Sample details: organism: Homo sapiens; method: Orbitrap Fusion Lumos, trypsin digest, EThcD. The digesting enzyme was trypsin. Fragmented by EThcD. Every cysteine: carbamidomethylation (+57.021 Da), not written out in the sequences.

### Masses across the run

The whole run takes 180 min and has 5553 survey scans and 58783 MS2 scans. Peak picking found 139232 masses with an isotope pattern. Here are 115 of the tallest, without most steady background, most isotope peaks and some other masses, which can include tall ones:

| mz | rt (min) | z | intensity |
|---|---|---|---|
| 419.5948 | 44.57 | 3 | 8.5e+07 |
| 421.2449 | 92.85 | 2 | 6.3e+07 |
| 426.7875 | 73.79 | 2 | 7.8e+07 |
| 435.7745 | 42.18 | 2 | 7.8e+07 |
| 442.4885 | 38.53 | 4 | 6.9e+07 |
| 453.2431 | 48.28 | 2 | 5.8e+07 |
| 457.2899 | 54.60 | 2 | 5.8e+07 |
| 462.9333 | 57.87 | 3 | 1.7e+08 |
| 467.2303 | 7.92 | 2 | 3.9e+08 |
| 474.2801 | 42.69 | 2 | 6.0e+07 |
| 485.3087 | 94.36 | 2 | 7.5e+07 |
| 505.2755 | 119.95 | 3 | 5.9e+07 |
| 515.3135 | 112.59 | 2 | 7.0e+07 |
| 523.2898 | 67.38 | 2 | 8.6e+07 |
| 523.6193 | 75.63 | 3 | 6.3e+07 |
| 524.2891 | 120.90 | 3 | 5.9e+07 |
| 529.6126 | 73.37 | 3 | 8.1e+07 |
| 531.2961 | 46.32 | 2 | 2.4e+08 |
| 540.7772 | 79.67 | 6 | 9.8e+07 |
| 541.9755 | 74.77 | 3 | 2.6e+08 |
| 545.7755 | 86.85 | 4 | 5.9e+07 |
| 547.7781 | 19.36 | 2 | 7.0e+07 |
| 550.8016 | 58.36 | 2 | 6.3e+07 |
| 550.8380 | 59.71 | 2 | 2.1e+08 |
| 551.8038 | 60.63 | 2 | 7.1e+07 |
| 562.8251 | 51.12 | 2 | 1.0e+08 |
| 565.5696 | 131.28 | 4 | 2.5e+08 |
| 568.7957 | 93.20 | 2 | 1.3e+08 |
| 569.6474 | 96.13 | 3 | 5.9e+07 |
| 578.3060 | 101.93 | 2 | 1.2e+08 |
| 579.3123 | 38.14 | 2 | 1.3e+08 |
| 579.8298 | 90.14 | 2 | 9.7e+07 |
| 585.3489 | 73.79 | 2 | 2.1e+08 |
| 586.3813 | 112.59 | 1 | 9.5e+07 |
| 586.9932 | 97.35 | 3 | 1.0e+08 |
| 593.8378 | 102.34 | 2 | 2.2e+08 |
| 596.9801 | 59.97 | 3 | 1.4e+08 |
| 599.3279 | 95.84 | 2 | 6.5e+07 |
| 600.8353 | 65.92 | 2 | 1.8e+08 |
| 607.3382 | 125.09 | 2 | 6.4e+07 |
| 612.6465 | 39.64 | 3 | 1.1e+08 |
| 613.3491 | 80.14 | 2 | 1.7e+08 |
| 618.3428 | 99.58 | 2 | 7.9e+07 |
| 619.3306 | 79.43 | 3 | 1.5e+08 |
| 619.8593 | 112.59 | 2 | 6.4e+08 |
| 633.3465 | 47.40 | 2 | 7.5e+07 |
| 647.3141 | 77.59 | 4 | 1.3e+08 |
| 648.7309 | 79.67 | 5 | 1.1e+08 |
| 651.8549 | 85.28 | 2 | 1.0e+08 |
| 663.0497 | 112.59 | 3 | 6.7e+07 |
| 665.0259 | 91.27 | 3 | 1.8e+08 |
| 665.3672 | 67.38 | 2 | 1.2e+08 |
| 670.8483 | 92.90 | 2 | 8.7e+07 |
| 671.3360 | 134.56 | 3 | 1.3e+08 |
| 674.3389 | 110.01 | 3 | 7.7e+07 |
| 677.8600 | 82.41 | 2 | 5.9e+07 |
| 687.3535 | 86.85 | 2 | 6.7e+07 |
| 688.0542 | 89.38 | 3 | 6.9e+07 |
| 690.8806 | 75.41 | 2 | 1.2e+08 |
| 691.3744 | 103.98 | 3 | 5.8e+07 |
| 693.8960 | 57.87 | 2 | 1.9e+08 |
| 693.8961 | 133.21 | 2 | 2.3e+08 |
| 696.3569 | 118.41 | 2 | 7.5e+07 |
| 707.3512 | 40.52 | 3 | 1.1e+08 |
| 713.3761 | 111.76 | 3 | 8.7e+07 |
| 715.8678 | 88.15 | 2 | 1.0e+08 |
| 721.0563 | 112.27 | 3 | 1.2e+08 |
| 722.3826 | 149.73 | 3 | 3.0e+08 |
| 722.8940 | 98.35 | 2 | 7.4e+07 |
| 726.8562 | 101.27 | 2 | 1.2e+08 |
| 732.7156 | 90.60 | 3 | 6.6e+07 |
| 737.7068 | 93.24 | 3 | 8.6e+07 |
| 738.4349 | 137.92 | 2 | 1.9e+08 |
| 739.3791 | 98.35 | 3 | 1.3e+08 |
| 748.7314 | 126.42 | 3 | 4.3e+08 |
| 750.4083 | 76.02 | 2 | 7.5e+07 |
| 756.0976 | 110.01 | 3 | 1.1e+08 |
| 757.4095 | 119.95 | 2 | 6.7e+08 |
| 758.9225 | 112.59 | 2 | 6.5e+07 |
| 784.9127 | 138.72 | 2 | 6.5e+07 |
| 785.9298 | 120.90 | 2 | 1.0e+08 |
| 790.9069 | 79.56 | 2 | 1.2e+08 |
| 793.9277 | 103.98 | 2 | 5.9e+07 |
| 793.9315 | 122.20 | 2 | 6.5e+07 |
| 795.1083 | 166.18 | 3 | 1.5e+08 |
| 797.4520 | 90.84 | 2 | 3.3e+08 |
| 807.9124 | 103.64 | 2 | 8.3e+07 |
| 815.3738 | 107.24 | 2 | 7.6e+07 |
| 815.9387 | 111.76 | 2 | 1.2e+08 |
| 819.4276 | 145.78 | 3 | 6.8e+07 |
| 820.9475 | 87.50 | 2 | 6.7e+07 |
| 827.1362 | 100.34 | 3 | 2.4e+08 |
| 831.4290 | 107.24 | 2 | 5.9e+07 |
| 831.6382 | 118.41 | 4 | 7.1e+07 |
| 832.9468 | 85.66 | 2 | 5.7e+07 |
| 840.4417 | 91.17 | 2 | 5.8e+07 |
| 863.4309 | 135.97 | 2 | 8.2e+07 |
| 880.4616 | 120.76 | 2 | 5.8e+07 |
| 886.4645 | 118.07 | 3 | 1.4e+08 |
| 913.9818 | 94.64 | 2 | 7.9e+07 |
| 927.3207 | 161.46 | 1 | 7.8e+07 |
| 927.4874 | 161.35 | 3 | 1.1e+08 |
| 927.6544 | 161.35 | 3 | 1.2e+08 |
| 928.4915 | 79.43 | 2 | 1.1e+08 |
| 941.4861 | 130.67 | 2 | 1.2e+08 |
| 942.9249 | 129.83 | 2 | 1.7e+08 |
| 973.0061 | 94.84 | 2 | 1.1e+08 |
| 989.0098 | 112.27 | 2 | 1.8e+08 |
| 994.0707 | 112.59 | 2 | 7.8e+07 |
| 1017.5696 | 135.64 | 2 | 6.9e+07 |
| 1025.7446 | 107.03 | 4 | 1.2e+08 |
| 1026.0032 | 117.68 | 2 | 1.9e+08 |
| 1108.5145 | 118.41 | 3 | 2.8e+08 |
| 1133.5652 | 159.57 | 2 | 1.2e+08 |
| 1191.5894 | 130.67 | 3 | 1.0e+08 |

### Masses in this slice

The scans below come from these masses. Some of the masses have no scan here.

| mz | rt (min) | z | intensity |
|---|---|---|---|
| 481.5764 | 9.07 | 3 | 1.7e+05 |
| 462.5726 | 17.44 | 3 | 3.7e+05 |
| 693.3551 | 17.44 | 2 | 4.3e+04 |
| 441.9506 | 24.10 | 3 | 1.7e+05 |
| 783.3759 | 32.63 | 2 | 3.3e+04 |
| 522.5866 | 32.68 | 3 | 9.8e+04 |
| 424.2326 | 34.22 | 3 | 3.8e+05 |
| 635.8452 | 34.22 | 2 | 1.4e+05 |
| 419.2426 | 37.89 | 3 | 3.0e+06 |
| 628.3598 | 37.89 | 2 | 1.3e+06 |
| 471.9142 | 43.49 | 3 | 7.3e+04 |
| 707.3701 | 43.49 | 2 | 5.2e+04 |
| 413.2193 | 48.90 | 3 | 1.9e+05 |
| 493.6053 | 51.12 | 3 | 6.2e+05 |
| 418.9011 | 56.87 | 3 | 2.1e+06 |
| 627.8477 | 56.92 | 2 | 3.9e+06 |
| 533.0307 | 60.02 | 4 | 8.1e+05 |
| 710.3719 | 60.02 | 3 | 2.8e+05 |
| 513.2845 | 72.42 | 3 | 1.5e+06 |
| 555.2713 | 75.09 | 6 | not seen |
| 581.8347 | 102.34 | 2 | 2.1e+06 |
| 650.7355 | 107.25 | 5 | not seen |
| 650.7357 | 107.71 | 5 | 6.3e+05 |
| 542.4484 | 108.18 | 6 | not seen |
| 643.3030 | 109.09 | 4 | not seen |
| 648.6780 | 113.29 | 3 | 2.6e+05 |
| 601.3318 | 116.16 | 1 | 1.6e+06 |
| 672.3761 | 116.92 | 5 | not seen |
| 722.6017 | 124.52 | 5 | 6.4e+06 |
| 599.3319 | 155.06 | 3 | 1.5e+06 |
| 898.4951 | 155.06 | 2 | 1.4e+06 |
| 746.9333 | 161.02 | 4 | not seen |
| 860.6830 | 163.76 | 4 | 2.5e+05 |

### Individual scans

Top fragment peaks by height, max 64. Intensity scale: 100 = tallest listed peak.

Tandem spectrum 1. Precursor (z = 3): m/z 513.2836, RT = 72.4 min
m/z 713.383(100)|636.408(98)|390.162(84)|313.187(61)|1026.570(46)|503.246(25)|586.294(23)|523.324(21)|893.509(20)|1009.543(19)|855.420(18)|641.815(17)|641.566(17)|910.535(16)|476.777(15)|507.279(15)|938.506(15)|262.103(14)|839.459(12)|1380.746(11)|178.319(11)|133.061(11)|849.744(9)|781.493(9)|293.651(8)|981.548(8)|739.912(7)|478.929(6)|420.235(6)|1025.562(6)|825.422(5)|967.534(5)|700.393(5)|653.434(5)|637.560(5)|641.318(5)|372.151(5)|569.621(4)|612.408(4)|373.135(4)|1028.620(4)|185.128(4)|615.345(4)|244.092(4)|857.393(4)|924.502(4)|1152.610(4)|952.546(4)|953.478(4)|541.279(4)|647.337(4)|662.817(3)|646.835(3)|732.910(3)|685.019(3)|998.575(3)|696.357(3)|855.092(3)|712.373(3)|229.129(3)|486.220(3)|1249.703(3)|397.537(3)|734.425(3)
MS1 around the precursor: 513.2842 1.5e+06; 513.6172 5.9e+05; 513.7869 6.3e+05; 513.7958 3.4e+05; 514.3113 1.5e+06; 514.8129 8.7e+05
Proposed peptide: no peptide assigned

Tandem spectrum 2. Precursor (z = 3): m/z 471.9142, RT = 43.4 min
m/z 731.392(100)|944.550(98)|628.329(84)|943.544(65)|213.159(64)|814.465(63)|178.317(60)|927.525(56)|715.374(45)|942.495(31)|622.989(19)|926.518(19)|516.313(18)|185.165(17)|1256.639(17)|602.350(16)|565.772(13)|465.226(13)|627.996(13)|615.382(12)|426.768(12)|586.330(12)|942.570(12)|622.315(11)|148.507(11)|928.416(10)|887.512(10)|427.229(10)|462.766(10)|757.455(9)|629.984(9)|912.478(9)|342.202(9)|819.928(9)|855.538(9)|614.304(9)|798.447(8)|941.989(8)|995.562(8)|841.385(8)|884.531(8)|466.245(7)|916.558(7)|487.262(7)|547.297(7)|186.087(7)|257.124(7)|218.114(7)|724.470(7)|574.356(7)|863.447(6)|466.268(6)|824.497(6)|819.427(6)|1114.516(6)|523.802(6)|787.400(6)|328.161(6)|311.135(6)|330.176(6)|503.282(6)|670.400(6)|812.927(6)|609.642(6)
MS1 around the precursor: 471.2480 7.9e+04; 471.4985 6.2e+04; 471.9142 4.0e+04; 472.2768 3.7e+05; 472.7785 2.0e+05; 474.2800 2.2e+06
Proposed peptide: LGISVSHLNGTCR
Confidence: 0.90
Annotation: 565.772 = y10²⁺ | 574.356 = c6 | 614.304 = z11²⁺ | 622.315 = y11²⁺ | 824.497 = c8 | 841.385 = z7 | 928.416 = z8 | 995.562 = c10 | 1114.516 = z10 | 1256.639 = c12
Apparently also in the isolation window: ANAAVIDLR, 2+, precursor 471.77. Ions: 186.087 = b2 | 257.124 = b3 | 328.161 = b4 | 427.229 = b5 | 516.313 = y4 | 615.382 = y5 | 757.455 = y7

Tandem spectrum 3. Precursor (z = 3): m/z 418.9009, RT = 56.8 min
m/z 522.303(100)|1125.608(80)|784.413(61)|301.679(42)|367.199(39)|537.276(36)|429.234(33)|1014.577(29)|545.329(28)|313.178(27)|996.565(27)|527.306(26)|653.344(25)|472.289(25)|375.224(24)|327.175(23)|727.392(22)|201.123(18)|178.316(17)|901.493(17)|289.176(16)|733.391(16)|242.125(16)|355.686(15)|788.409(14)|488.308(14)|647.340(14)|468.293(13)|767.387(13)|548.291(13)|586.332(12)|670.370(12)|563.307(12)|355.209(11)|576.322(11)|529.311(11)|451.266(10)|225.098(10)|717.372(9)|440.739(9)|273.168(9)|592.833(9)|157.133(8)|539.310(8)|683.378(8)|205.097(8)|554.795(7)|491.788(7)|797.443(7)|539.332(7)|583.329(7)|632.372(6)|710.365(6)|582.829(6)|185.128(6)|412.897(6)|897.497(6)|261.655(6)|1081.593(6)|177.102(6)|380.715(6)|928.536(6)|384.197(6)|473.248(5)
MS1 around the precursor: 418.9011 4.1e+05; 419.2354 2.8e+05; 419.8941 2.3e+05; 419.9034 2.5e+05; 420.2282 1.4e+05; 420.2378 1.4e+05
Proposed peptide: SHLLAMGGLVEK
Confidence: 0.99
Annotation: 157.133 = int LA-CO | 185.128 = int LA | 225.098 = b2 | 242.125 = c2 | 261.655 = b5²⁺ | 273.168 = y5²⁺ | 301.679 = y6²⁺ | 327.175 = b6²⁺ | 355.209 = c3 | 355.686 = b7²⁺ | 367.199 = y7²⁺ | 375.224 = y3 | 384.197 = b8²⁺ | 412.897 = precursor-H2O³⁺ | 440.739 = b9²⁺ | 451.266 = b4 | 468.293 = c4 | 472.289 = z4 | 488.308 = y4 | 522.303 = b5 | 529.311 = z5 | 539.332 = c5 | 545.329 = y5 | 554.795 = b11²⁺ | 563.307 = c11²⁺ | 576.322 = z11²⁺ | 586.332 = z6 | 653.344 = b6 | 670.370 = c6 | 710.365 = b7 | 717.372 = z7 | 727.392 = c7 | 733.391 = y7 | 767.387 = b8 | 784.413 = c8 | 788.409 = z8 | 897.497 = c9 | 901.493 = z9 | 996.565 = c10 | 1014.577 = z10 | 1125.608 = c11

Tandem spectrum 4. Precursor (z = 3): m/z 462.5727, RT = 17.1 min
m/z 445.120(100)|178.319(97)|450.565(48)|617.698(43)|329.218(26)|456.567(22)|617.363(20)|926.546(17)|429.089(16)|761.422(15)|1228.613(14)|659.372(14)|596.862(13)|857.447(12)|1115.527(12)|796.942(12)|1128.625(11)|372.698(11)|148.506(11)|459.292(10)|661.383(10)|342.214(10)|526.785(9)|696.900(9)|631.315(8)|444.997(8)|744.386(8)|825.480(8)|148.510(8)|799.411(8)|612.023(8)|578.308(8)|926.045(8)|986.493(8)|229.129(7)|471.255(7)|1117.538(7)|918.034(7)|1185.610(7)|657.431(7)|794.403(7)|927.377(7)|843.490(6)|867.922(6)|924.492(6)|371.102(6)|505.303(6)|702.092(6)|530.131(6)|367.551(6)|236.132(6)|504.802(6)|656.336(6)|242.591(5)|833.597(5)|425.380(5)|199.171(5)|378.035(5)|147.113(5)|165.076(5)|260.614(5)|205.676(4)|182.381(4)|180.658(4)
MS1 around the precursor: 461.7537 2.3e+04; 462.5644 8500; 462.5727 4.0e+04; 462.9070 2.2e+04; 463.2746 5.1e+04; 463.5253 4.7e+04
Proposed peptide: ETSRPAPTEELR
Confidence: 0.90
Annotation: 372.698 = y6²⁺ | 456.567 = precursor-H2O³⁺ | 526.785 = z9²⁺ | 578.308 = y10²⁺ | 631.315 = z5 | 744.386 = y6 | 799.411 = z7 | 857.447 = c8 | 986.493 = c9 | 1115.527 = c10 | 1228.613 = c11

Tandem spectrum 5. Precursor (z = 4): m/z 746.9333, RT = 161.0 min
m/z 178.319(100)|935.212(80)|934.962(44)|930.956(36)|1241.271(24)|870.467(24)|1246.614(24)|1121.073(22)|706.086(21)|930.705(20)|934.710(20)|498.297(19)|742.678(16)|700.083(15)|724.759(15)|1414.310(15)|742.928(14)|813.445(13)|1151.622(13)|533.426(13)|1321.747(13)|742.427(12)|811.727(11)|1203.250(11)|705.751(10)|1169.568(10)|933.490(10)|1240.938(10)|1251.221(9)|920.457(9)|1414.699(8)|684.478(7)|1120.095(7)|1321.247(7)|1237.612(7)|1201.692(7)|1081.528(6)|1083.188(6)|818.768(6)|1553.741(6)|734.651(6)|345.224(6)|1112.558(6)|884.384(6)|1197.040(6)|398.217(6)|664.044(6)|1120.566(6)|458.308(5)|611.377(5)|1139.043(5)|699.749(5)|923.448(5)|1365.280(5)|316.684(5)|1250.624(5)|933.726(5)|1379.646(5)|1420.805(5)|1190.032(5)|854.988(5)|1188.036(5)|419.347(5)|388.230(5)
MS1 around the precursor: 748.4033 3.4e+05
Proposed peptide: KAQLIIEGAAPVELPILTGTVGPDVIDVR
Confidence: 0.90
Annotation: 345.224 = c3 | 398.217 = y7-H2O²⁺ | 458.308 = c4 | 498.297 = b10²⁺ | 684.478 = c6 | 742.427 = precursor-H2O⁴⁺ | 742.678 = precursor-NH3⁴⁺ | 742.928 = precursor-NH3⁴⁺ iso1 | 813.445 = y7 | 870.467 = y8 | 1151.622 = z23²⁺ | 1321.247 = z26²⁺ | 1321.747 = z26²⁺ iso1 | 1414.310 = c28²⁺ | 1420.805 = z28²⁺

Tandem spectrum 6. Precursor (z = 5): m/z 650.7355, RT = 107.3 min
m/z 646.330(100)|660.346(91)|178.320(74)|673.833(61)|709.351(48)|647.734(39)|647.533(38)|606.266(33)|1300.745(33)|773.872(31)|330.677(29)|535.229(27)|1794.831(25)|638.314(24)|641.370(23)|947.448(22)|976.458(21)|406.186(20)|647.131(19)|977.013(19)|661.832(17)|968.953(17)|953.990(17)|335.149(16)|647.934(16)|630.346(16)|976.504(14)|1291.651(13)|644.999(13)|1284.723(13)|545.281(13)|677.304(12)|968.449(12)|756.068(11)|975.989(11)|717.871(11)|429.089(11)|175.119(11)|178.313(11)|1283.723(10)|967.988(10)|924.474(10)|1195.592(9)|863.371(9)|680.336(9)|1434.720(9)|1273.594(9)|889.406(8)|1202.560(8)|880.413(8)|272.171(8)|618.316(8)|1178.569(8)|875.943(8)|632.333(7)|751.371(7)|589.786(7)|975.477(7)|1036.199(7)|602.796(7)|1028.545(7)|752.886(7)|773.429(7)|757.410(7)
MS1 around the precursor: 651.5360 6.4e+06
Proposed peptide: EIIAGNGCGPNGDHVLLKLDHLGEEVLHSR
Confidence: 0.60
Annotation: 175.119 = y1 | 638.314 = z11²⁺ | 646.330 = y11²⁺ | 647.131 = precursor-H2O⁵⁺ | 889.406 = c9 | 1291.651 = y11 | 1434.720 = c27²⁺
Apparently also in the isolation window: LGSNYQAELLDAAAEACR, 3+, precursor 651.31. Ions: 335.149 = y2 | 406.186 = y3 | 535.229 = y4 | 606.266 = y5 | 677.304 = y6 | 863.371 = y8

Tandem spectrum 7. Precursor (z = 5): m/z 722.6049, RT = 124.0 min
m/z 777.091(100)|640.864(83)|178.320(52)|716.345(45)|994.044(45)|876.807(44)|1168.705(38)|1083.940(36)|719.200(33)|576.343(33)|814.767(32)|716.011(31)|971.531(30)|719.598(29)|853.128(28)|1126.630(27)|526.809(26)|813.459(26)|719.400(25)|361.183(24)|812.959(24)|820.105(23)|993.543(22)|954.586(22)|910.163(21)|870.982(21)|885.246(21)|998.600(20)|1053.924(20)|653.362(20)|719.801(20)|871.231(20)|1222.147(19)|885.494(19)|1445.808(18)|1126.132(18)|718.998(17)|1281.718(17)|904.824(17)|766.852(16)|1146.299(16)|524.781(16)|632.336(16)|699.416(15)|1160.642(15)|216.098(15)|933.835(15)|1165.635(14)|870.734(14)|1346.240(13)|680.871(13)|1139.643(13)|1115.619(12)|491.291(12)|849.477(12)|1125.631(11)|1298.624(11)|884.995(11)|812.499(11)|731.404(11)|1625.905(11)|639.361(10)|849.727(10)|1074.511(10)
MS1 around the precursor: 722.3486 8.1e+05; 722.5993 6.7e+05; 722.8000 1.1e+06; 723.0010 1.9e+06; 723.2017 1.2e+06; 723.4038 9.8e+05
Proposed peptide: NIAGKPILSVAVEPFASPVITQALAGEEIKPSPHK
Confidence: 0.60
Annotation: 524.781 = z9²⁺ | 653.362 = y12²⁺ | 680.871 = z13²⁺ | 718.998 = precursor-H2O⁵⁺ | 719.200 = precursor-NH3⁵⁺ | 719.400 = precursor-NH3⁵⁺ iso1 | 719.598 = precursor-NH3⁵⁺ iso2 | 719.801 = precursor-NH3⁵⁺ iso3 | 812.959 = c16²⁺ | 813.459 = c16²⁺ iso1 | 993.543 = z19²⁺ | 994.044 = z19²⁺ iso1 | 1125.631 = c22²⁺ | 1126.132 = c22²⁺ iso1 | 1126.630 = c22²⁺ iso2 | 1160.642 = c34³⁺ | 1281.718 = c26²⁺ | 1346.240 = c27²⁺

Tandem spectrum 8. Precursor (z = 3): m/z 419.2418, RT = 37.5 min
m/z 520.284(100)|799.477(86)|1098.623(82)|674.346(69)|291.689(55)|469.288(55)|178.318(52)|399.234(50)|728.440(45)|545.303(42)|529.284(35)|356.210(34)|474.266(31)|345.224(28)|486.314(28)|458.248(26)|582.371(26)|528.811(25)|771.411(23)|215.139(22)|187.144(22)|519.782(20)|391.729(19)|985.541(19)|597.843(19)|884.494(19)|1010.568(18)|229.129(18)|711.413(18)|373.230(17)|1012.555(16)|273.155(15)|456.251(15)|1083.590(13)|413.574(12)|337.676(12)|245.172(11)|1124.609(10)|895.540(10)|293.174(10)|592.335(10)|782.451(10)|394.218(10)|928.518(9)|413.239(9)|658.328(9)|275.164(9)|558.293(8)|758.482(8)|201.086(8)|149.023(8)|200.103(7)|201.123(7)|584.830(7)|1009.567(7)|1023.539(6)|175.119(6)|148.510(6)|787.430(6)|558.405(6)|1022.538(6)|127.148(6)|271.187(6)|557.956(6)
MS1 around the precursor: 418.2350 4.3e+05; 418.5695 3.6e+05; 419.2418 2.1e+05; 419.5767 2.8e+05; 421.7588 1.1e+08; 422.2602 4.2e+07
Proposed peptide: RAQILEAEGLR
Confidence: 0.99
Annotation: 175.119 = y1 | 200.103 = int AQ | 201.086 = int EA | 245.172 = c2 | 273.155 = y5²⁺ | 291.689 = b5²⁺ | 337.676 = y6²⁺ | 345.224 = y3 | 373.230 = c3 | 391.729 = b7²⁺ | 394.218 = y7²⁺ | 413.239 = precursor-H2O³⁺ | 413.574 = precursor-H2O³⁺ iso1 | 456.251 = b8²⁺ | 458.248 = z4 | 469.288 = b4 | 474.266 = y4 | 486.314 = c4 | 529.284 = z5 | 545.303 = y5 | 582.371 = b5 | 658.328 = z6 | 674.346 = y6 | 711.413 = b6 | 728.440 = c6 | 771.411 = z7 | 782.451 = b7 | 787.430 = y7 | 799.477 = c7 | 884.494 = z8 | 928.518 = c8 | 985.541 = c9 | 1010.568 = y9-H2O | 1012.555 = z9 | 1083.590 = z10 | 1098.623 = c10

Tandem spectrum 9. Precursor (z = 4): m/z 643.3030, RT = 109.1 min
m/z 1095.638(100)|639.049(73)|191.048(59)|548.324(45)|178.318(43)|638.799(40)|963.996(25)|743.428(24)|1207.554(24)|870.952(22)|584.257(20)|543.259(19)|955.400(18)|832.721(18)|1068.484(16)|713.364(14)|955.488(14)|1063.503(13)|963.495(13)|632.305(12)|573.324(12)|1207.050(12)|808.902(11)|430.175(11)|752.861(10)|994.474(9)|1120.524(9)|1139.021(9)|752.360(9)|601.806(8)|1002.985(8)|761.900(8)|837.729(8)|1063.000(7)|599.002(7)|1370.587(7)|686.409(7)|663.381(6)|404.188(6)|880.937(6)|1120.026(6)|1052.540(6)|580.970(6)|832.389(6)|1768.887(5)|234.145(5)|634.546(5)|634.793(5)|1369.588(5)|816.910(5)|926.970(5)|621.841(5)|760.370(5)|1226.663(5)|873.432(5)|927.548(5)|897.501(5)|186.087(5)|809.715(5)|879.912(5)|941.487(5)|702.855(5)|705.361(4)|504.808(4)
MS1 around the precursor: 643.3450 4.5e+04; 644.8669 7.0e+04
Proposed peptide: EWNHDQQLDWYLLQYPEHR
Confidence: 0.99
Annotation: 430.175 = b3 | 543.259 = int QLDW | 584.257 = c4 | 601.806 = z9²⁺ | 638.799 = precursor-H2O⁴⁺ | 639.049 = precursor-NH3⁴⁺ | 702.855 = y10²⁺ | 752.360 = z11²⁺ | 752.861 = z11²⁺ iso1 | 760.370 = y11²⁺ | 808.902 = z12²⁺ | 816.910 = y12²⁺ | 879.912 = c13²⁺ | 880.937 = y13²⁺ | 955.400 = c7 | 994.474 = z15²⁺ | 1063.000 = z16²⁺ | 1063.503 = z16²⁺ iso1 | 1068.484 = c8 | 1120.026 = z17²⁺ | 1120.524 = z17²⁺ iso1 | 1207.050 = c18²⁺ | 1207.554 = c18²⁺ iso1 | 1369.588 = c10 | 1370.587 = c10 iso1

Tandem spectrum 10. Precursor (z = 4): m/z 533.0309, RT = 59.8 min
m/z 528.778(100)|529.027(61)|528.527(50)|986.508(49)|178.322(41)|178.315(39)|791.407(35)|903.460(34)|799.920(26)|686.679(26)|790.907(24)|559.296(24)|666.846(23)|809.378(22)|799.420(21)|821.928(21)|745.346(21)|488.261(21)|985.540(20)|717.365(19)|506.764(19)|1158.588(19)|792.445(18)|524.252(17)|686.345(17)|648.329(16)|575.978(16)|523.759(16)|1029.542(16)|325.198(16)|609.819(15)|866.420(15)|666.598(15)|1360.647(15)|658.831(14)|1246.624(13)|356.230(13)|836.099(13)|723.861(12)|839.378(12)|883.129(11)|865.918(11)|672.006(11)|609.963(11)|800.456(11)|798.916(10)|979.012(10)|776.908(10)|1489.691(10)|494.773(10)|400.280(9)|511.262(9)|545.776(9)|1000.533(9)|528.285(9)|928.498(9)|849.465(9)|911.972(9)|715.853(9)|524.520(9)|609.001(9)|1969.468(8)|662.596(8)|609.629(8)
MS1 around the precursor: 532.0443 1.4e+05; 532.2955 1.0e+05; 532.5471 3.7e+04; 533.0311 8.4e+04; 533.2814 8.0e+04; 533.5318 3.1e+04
Proposed peptide: GLHYLVNNTESDEQLKIR
Confidence: 0.99
Annotation: 325.198 = c3 | 400.280 = z3 | 488.261 = c4 | 494.773 = y8²⁺ | 506.764 = b9²⁺ | 528.527 = precursor-H2O⁴⁺ | 528.778 = precursor-NH3⁴⁺ | 529.027 = precursor-NH3⁴⁺ iso1 | 559.296 = y9²⁺ | 609.819 = y10²⁺ | 648.329 = z16³⁺ | 658.831 = z11²⁺ | 666.846 = y11²⁺ | 715.853 = z12²⁺ | 723.861 = y12²⁺ | 745.346 = c13²⁺ | 809.378 = c14²⁺ | 821.928 = z14²⁺ | 865.918 = c15²⁺ | 866.420 = c15²⁺ iso1 | 903.460 = z15²⁺ | 928.498 = c8 | 986.508 = c17²⁺ | 1029.542 = c9 | 1158.588 = c10 | 1360.647 = c12 | 1489.691 = c13

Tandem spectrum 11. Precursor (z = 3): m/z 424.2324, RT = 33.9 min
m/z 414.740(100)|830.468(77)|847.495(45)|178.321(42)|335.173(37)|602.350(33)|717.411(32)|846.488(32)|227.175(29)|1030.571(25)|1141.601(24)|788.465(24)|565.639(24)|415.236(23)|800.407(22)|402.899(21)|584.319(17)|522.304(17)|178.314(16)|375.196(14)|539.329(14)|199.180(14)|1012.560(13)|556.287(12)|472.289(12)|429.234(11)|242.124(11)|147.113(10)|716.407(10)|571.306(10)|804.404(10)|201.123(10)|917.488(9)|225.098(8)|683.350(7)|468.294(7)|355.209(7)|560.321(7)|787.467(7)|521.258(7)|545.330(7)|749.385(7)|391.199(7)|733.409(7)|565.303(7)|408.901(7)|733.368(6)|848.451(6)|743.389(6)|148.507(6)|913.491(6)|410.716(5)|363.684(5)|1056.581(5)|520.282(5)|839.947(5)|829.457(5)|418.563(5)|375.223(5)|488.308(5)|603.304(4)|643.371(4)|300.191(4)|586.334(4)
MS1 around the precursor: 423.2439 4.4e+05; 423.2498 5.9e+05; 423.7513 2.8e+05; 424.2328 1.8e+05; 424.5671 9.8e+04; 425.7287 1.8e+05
Compared with scan 3, the neutral mass is about 15.99 Da heavier. Recurring here: that scan's c3, c4, c5, y3, y4, y5, z4 and z6. Shifted by that mass, divided by the ion's charge: scan 3's b6²⁺ to 335.173, b7²⁺ to 363.684, c7 to 743.389, c8 to 800.407, c9 to 913.491.
Proposed peptide: SHLLAM(ox)GGLVEK
Confidence: 0.99
Annotation: 147.113 = y1 | 225.098 = b2 | 242.124 = c2 | 335.173 = b6²⁺ | 355.209 = c3 | 363.684 = b7²⁺ | 375.196 = y7²⁺ | 375.223 = y3 | 402.899 = precursor-CH4SO³⁺ | 410.716 = y8²⁺ | 468.294 = c4 | 472.289 = z4 | 488.308 = y4 | 522.304 = b5 | 539.329 = c5 | 545.330 = y5 | 571.306 = c11²⁺ | 584.319 = z11²⁺ | 586.334 = z6 | 602.350 = y6 | 733.368 = z7 | 743.389 = c7 | 749.385 = y7 | 800.407 = c8 | 804.404 = z8 | 913.491 = c9 | 917.488 = z9 | 1012.560 = c10 | 1030.571 = z10 | 1141.601 = c11

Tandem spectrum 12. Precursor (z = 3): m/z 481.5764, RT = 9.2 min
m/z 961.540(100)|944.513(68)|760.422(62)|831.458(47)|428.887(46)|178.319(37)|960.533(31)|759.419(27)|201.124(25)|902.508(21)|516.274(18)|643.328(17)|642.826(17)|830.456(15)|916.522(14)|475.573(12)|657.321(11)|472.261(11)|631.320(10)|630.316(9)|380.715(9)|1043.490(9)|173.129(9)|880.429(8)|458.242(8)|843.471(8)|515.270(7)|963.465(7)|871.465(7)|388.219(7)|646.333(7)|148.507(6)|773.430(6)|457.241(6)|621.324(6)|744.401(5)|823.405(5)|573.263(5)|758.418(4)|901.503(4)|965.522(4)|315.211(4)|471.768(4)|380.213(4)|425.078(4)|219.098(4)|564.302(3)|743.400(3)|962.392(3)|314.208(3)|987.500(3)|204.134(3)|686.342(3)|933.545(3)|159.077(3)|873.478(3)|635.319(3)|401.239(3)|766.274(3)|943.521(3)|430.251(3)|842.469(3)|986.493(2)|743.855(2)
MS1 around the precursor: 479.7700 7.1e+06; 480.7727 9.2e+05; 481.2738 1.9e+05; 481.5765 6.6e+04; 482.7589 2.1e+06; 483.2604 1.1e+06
Proposed peptide: GTPGQDLHGYNRK
Confidence: 0.99
Annotation: 159.077 = b2 | 201.124 = z3²⁺ | 401.239 = z3 | 428.887 = y11³⁺ | 475.573 = precursor-H2O³⁺ | 564.302 = z4 | 573.263 = c6 | 621.324 = z5 | 642.826 = y11²⁺ | 643.328 = y11²⁺ iso1 | 657.321 = c12²⁺ | 686.342 = c7 | 823.405 = c8 | 871.465 = z7 | 880.429 = c9 | 986.493 = z8 | 987.500 = z8+H | 1043.490 = c10

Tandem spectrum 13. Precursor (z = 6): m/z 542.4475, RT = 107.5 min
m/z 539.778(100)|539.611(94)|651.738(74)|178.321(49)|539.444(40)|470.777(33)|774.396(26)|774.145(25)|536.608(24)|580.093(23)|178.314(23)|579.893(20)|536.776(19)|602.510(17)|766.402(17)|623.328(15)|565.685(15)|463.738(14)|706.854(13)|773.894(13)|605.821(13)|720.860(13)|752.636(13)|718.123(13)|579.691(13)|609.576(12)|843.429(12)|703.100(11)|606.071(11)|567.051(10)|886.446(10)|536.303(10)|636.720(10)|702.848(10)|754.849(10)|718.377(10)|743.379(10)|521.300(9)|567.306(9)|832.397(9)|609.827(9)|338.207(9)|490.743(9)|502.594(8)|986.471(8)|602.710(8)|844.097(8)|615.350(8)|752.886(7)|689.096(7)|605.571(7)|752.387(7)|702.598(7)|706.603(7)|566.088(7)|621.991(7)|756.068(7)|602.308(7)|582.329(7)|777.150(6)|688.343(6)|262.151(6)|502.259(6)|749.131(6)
Proposed peptide: EIIAGNGCGPNGDHVLLKLDHLGEEVLHSR
Confidence: 0.60
Annotation: 262.151 = y2 | 338.207 = b3-H2O | 463.738 = y8²⁺ | 539.444 = precursor-H2O⁶⁺ | 539.611 = precursor-NH3⁶⁺ | 539.778 = precursor-NH3⁶⁺ iso1 | 615.350 = c6 | 743.379 = c21³⁺ | 754.849 = c15²⁺ | 832.397 = c8 | 986.471 = c10

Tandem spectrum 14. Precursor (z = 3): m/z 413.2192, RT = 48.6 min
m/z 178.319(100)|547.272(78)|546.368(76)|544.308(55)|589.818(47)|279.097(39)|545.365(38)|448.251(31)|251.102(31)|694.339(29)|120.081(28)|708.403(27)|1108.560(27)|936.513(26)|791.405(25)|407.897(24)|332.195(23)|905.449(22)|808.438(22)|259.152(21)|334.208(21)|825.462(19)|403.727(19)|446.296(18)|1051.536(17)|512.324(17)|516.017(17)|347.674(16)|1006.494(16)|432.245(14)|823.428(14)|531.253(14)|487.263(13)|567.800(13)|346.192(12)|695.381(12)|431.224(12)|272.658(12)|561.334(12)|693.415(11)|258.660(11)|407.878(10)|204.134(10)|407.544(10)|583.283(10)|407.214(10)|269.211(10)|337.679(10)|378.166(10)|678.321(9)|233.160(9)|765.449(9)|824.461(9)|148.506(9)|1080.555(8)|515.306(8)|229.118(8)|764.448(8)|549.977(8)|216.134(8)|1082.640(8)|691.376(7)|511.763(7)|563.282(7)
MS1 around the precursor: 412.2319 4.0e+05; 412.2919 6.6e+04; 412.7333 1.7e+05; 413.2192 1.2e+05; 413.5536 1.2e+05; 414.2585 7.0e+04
Proposed peptide: SKTNLFDLDGK
Confidence: 0.99
Annotation: 120.081 = immonium F | 204.134 = y2 | 216.134 = b2 | 229.118 = int DL | 233.160 = c2 | 272.658 = b5²⁺ | 334.208 = c3 | 337.679 = b6-NH3²⁺ | 346.192 = b6²⁺ | 347.674 = y6²⁺ | 407.214 = precursor-H2O³⁺ | 407.544 = precursor-NH3³⁺ | 407.878 = precursor-NH3³⁺ iso1 | 431.224 = b4 | 432.245 = y4 | 448.251 = c4 | 511.763 = y9²⁺ | 531.253 = z5 | 544.308 = b5 | 547.272 = y5 | 561.334 = c5 | 567.800 = z10²⁺ | 678.321 = z6 | 691.376 = b6 | 694.339 = y6 | 708.403 = c6 | 791.405 = z7 | 823.428 = c7 | 905.449 = z8 | 936.513 = c8 | 1006.494 = z9 | 1051.536 = c9 | 1108.560 = c10

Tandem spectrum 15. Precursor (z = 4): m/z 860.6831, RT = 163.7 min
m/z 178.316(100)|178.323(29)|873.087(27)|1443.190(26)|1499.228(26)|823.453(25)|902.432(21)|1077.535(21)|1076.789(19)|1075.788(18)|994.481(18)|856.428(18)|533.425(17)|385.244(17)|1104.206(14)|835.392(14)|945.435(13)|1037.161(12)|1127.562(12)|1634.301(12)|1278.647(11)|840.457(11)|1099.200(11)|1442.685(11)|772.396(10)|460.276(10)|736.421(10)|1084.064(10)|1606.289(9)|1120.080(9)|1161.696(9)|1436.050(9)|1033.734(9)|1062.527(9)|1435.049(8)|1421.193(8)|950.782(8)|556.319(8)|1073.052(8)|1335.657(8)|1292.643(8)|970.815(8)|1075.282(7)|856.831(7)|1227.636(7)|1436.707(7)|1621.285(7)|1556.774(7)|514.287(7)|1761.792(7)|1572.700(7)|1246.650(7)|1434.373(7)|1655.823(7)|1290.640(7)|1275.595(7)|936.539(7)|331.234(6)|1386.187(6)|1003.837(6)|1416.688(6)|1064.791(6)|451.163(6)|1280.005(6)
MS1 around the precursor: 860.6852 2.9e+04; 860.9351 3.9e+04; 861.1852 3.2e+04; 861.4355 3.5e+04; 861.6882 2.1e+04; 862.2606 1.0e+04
Proposed peptide: RGDPLDTDTMVGAQASEQQFDKILSYLEIAK
Confidence: 0.99
Annotation: 331.234 = y3 | 460.276 = y4 | 556.319 = c5 | 736.421 = y6 | 772.396 = c7 | 823.453 = y7 | 835.392 = b23³⁺ | 840.457 = z14²⁺ | 856.428 = precursor-NH3⁴⁺ | 873.087 = b24³⁺ | 936.539 = y8 | 945.435 = c18²⁺ | 1037.161 = b28³⁺ | 1104.206 = c30³⁺ | 1120.080 = y20²⁺ | 1161.696 = z10 | 1275.595 = c12 | 1442.685 = c26²⁺ | 1443.190 = z26²⁺ | 1499.228 = c27²⁺ | 1634.301 = z30²⁺ | 1655.823 = c30²⁺ | 1761.792 = c17

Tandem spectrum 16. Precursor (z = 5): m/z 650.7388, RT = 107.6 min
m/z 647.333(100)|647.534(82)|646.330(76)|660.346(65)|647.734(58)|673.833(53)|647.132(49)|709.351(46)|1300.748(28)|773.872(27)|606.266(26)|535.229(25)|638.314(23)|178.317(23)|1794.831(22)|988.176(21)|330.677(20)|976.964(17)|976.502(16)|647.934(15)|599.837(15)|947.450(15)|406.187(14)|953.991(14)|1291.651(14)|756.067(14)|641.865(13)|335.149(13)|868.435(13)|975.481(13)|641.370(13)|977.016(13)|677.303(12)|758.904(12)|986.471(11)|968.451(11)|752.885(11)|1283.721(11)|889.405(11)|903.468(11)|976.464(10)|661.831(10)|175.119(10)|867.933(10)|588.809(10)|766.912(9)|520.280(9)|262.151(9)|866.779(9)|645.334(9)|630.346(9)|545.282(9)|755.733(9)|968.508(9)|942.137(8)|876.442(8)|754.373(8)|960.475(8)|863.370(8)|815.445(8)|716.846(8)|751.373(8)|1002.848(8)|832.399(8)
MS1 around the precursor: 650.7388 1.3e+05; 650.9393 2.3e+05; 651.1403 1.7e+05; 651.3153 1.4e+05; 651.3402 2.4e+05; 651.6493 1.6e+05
Proposed peptide: EIIAGNGCGPNGDHVLLKLDHLGEEVLHSR
Confidence: 0.90
Annotation: 175.119 = y1 | 262.151 = y2 | 520.280 = y9²⁺ | 588.809 = y10²⁺ | 638.314 = z11²⁺ | 647.132 = precursor-H2O⁵⁺ | 647.333 = precursor-NH3⁵⁺ | 647.534 = precursor-NH3⁵⁺ iso1 | 647.734 = precursor-NH3⁵⁺ iso2 | 647.934 = precursor-NH3⁵⁺ iso3 | 755.733 = z20³⁺ | 756.067 = z20³⁺ iso1 | 758.904 = z13²⁺ | 766.912 = y13²⁺ | 815.445 = z14²⁺ | 832.399 = c8 | 867.933 = c17²⁺ | 868.435 = c17²⁺ iso1 | 986.471 = c10
Apparently also in the isolation window: LGSNYQAELLDAAAEACR, 3+, precursor 651.31. Ions: 335.149 = y2 | 406.187 = y3 | 535.229 = y4 | 606.266 = y5 | 677.303 = y6 | 863.370 = y8

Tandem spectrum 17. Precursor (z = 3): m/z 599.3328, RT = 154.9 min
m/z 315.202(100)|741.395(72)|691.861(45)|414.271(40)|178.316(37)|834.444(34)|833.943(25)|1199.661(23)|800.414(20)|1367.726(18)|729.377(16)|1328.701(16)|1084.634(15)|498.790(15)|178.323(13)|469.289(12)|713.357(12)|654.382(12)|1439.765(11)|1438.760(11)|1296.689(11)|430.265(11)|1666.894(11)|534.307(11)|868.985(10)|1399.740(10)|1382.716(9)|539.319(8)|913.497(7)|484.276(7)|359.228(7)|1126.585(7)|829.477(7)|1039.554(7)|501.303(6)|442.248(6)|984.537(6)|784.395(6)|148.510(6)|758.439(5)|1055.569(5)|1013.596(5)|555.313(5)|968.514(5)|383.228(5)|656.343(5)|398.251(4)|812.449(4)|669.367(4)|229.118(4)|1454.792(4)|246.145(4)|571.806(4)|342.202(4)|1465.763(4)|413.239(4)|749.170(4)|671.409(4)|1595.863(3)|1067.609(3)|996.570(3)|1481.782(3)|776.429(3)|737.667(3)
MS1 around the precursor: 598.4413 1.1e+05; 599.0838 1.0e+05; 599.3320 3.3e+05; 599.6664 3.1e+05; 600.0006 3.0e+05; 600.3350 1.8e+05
Proposed peptide: LDIAAAVSAALADEAVPAK
Confidence: 0.99
Annotation: 229.118 = b2 | 246.145 = c2 | 315.202 = y3 | 342.202 = b3 | 359.228 = c3 | 398.251 = z4 | 413.239 = b4 | 414.271 = y4 | 430.265 = c4 | 469.289 = z5 | 484.276 = b5 | 501.303 = c5 | 555.313 = b6 | 571.806 = y12²⁺ | 654.382 = b7 | 671.409 = c7 | 713.357 = z7 | 729.377 = y7 | 758.439 = c8 | 776.429 = z17²⁺ | 784.395 = z8 | 800.414 = y8 | 812.449 = b9 | 829.477 = c9 | 833.943 = z18²⁺ | 834.444 = z18²⁺ iso1 | 913.497 = y9 | 968.514 = z10 | 984.537 = y10 | 996.570 = b11 | 1013.596 = c11 | 1039.554 = z11 | 1055.569 = y11 | 1067.609 = b12 | 1084.634 = c12 | 1126.585 = z12 | 1199.661 = c13 | 1296.689 = z14 | 1328.701 = c14 | 1367.726 = z15 | 1382.716 = b15 | 1399.740 = c15 | 1438.760 = z16 | 1439.765 = z16+H | 1454.792 = y16 | 1481.782 = b16 | 1595.863 = c17 | 1666.894 = c18

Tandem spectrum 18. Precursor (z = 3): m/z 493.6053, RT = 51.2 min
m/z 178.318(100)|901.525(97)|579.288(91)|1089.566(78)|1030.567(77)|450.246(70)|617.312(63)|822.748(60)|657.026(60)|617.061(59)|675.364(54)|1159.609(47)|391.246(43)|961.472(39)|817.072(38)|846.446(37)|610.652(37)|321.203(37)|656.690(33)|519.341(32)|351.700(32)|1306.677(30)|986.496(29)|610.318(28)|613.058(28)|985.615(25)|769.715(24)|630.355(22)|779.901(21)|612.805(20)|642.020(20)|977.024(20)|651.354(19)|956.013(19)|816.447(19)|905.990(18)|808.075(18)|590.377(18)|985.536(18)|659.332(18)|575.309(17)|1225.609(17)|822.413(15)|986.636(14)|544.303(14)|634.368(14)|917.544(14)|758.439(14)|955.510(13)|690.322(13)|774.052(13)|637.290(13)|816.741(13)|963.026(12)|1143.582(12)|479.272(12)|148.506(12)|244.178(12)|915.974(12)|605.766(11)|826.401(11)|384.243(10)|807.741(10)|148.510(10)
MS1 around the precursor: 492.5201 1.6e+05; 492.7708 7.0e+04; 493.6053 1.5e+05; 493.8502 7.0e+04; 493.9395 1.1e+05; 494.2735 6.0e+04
Proposed peptide: RFEEAPVDKFIK
Confidence: 0.99
Annotation: 244.178 = z2 | 321.203 = c2 | 391.246 = z3 | 450.246 = c3 | 519.341 = z4 | 579.288 = c4 | 634.368 = z5 | 675.364 = c11²⁺ | 846.446 = c7 | 901.525 = z8 | 917.544 = y8 | 961.472 = c8 | 1030.567 = z9 | 1089.566 = c9 | 1159.609 = z10 | 1306.677 = z11

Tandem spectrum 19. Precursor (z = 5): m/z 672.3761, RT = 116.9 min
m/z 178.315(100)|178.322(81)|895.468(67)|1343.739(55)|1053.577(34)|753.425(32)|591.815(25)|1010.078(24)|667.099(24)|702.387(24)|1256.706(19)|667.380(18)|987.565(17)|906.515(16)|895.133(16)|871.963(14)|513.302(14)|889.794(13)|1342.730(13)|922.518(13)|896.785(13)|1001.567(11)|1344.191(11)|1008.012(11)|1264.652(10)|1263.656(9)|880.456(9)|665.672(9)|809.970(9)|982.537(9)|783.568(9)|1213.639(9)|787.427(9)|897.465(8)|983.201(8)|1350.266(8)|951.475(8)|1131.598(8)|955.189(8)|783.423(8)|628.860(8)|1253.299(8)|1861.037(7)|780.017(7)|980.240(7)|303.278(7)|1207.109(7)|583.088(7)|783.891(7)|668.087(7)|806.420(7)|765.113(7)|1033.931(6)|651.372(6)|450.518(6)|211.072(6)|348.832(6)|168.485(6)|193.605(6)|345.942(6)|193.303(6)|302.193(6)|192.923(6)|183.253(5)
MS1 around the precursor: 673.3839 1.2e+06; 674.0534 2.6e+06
Proposed peptide: no peptide assigned

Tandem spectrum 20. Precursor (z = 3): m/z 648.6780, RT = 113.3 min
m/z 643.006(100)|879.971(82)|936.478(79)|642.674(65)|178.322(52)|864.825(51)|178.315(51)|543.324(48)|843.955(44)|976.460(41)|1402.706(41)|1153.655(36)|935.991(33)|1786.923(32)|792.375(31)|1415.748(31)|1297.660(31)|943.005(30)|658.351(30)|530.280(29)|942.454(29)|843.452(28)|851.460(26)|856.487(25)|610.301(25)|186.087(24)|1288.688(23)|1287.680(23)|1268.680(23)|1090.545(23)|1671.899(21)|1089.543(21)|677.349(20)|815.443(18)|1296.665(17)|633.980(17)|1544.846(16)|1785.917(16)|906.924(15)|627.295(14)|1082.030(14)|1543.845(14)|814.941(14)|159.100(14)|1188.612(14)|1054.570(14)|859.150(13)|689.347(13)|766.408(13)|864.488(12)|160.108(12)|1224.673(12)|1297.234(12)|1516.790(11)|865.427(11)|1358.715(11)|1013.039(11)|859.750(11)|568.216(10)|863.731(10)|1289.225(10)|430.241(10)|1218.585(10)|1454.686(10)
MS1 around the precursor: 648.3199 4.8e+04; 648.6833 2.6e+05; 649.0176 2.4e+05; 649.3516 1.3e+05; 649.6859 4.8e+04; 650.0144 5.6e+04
Proposed peptide: GQGGLLDVVLSPDFKQDR
Confidence: 0.99
Annotation: 159.100 = z1 | 186.087 = b2 | 430.241 = c5 | 530.280 = z4 | 543.324 = c6 | 642.674 = precursor-H2O³⁺ | 643.006 = precursor-NH3³⁺ | 658.351 = c7 | 677.349 = z5 | 766.408 = y13²⁺ | 792.375 = z6 | 814.941 = z14²⁺ | 815.443 = z14²⁺ iso1 | 843.452 = z15²⁺ | 843.955 = z15²⁺ iso1 | 851.460 = y15²⁺ | 856.487 = c9 | 879.971 = y16²⁺ | 935.991 = z17²⁺ | 976.460 = z8 | 1089.543 = z9 | 1090.545 = z9+H | 1153.655 = c12 | 1188.612 = z10 | 1268.680 = c13 | 1287.680 = z11 | 1288.688 = z11+H | 1402.706 = z12 | 1415.748 = c14 | 1516.790 = z13+H | 1543.845 = c15 | 1544.846 = c15 iso1 | 1671.899 = c16 | 1785.917 = c17-H | 1786.923 = c17

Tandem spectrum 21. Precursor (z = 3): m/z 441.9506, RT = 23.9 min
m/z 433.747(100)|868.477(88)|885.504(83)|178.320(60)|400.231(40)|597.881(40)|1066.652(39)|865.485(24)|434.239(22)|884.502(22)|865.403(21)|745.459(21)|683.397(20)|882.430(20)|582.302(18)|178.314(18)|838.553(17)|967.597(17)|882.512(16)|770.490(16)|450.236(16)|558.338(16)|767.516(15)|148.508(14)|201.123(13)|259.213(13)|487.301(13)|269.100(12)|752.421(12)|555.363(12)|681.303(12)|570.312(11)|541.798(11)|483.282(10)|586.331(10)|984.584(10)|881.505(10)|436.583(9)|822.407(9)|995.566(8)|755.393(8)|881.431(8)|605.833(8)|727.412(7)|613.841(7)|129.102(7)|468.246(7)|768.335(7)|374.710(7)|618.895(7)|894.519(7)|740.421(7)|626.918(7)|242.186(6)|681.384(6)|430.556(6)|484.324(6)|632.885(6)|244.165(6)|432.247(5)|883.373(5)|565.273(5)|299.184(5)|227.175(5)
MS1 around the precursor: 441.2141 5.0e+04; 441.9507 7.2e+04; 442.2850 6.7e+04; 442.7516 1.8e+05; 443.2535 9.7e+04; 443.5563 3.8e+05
Proposed peptide: LKQPAVIAEVKK
Confidence: 0.99
Annotation: 129.102 = y1-H2O | 242.186 = b2 | 259.213 = c2 | 484.324 = c4 | 487.301 = z4 | 555.363 = c5 | 558.338 = z5 | 597.881 = c11²⁺ | 767.516 = c7 | 770.490 = z7 | 838.553 = c8 | 967.597 = c9 | 1066.652 = c10

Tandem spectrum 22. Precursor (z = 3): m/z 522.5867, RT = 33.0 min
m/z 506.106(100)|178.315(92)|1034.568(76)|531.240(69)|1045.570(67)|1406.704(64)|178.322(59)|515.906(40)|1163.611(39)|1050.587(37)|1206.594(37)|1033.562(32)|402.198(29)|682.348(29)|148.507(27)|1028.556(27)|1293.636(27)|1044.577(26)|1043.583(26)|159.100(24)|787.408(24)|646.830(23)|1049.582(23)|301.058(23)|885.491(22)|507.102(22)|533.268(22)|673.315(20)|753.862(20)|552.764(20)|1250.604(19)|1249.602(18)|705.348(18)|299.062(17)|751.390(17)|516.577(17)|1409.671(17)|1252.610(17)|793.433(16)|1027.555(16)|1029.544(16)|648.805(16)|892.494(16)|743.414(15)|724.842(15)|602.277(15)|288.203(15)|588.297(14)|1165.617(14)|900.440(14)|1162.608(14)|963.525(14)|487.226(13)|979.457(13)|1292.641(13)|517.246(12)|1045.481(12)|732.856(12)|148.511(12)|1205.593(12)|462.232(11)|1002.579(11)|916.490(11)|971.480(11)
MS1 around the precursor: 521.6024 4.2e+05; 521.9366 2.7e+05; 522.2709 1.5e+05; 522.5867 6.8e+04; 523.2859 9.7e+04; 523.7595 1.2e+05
Proposed peptide: TKPEDDAYLAETGR
Confidence: 0.90
Annotation: 159.100 = z1 | 462.232 = y4 | 516.577 = precursor-H2O³⁺ | 517.246 = z5 | 533.268 = y5 | 552.764 = b10²⁺ | 588.297 = c5 | 724.842 = z13²⁺ | 732.856 = y13²⁺ | 979.457 = z9 | 1250.604 = c11

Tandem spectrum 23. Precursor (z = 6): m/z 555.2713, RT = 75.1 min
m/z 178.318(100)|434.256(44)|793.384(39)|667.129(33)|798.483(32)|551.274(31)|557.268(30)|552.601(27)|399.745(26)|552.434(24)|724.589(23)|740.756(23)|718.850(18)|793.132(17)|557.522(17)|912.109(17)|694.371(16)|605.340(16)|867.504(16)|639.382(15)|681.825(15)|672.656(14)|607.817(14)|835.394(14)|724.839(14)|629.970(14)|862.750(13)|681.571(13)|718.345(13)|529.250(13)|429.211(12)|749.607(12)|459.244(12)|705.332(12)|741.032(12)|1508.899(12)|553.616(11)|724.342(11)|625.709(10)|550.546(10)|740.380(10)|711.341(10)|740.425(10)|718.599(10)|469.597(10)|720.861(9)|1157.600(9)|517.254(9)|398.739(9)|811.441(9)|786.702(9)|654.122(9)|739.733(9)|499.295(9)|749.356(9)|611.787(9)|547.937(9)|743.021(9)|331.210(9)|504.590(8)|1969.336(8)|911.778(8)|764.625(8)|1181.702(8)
Proposed peptide: no peptide assigned

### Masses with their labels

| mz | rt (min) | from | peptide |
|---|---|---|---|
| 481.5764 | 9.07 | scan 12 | GTPGQDLHGYNRK |
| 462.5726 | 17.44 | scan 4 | ETSRPAPTEELR |
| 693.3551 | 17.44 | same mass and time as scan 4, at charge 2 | ETSRPAPTEELR |
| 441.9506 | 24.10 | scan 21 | LKQPAVIAEVKK |
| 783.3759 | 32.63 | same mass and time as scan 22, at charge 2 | TKPEDDAYLAETGR |
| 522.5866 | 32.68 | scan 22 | TKPEDDAYLAETGR |
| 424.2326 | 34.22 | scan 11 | SHLLAM(ox)GGLVEK |
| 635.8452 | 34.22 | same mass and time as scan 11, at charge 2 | SHLLAM(ox)GGLVEK |
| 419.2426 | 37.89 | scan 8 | RAQILEAEGLR |
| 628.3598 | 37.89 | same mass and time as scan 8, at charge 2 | RAQILEAEGLR |
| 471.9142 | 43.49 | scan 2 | LGISVSHLNGTCR |
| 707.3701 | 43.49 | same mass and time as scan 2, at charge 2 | LGISVSHLNGTCR |
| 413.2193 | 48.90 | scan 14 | SKTNLFDLDGK |
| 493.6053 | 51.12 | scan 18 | RFEEAPVDKFIK |
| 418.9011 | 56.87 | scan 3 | SHLLAMGGLVEK |
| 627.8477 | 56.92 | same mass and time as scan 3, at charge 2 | SHLLAMGGLVEK |
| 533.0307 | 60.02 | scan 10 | GLHYLVNNTESDEQLKIR |
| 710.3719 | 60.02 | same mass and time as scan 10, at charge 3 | GLHYLVNNTESDEQLKIR |
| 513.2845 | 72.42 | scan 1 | unknown |
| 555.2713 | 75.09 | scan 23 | unknown |
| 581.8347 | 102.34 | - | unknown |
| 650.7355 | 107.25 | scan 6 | EIIAGNGCGPNGDHVLLKLDHLGEEVLHSR (uncertain) |
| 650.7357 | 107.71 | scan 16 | EIIAGNGCGPNGDHVLLKLDHLGEEVLHSR |
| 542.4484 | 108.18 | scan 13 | EIIAGNGCGPNGDHVLLKLDHLGEEVLHSR (uncertain) |
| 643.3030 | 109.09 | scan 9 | EWNHDQQLDWYLLQYPEHR |
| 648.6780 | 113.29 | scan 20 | GQGGLLDVVLSPDFKQDR |
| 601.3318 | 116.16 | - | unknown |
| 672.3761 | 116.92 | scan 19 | unknown |
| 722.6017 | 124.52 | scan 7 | NIAGKPILSVAVEPFASPVITQALAGEEIKPSPHK (uncertain) |
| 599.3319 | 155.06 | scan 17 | LDIAAAVSAALADEAVPAK |
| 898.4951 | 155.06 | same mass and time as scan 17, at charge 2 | LDIAAAVSAALADEAVPAK |
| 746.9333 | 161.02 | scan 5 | KAQLIIEGAAPVELPILTGTVGPDVIDVR |
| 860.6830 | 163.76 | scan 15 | RGDPLDTDTMVGAQASEQQFDKILSYLEIAK |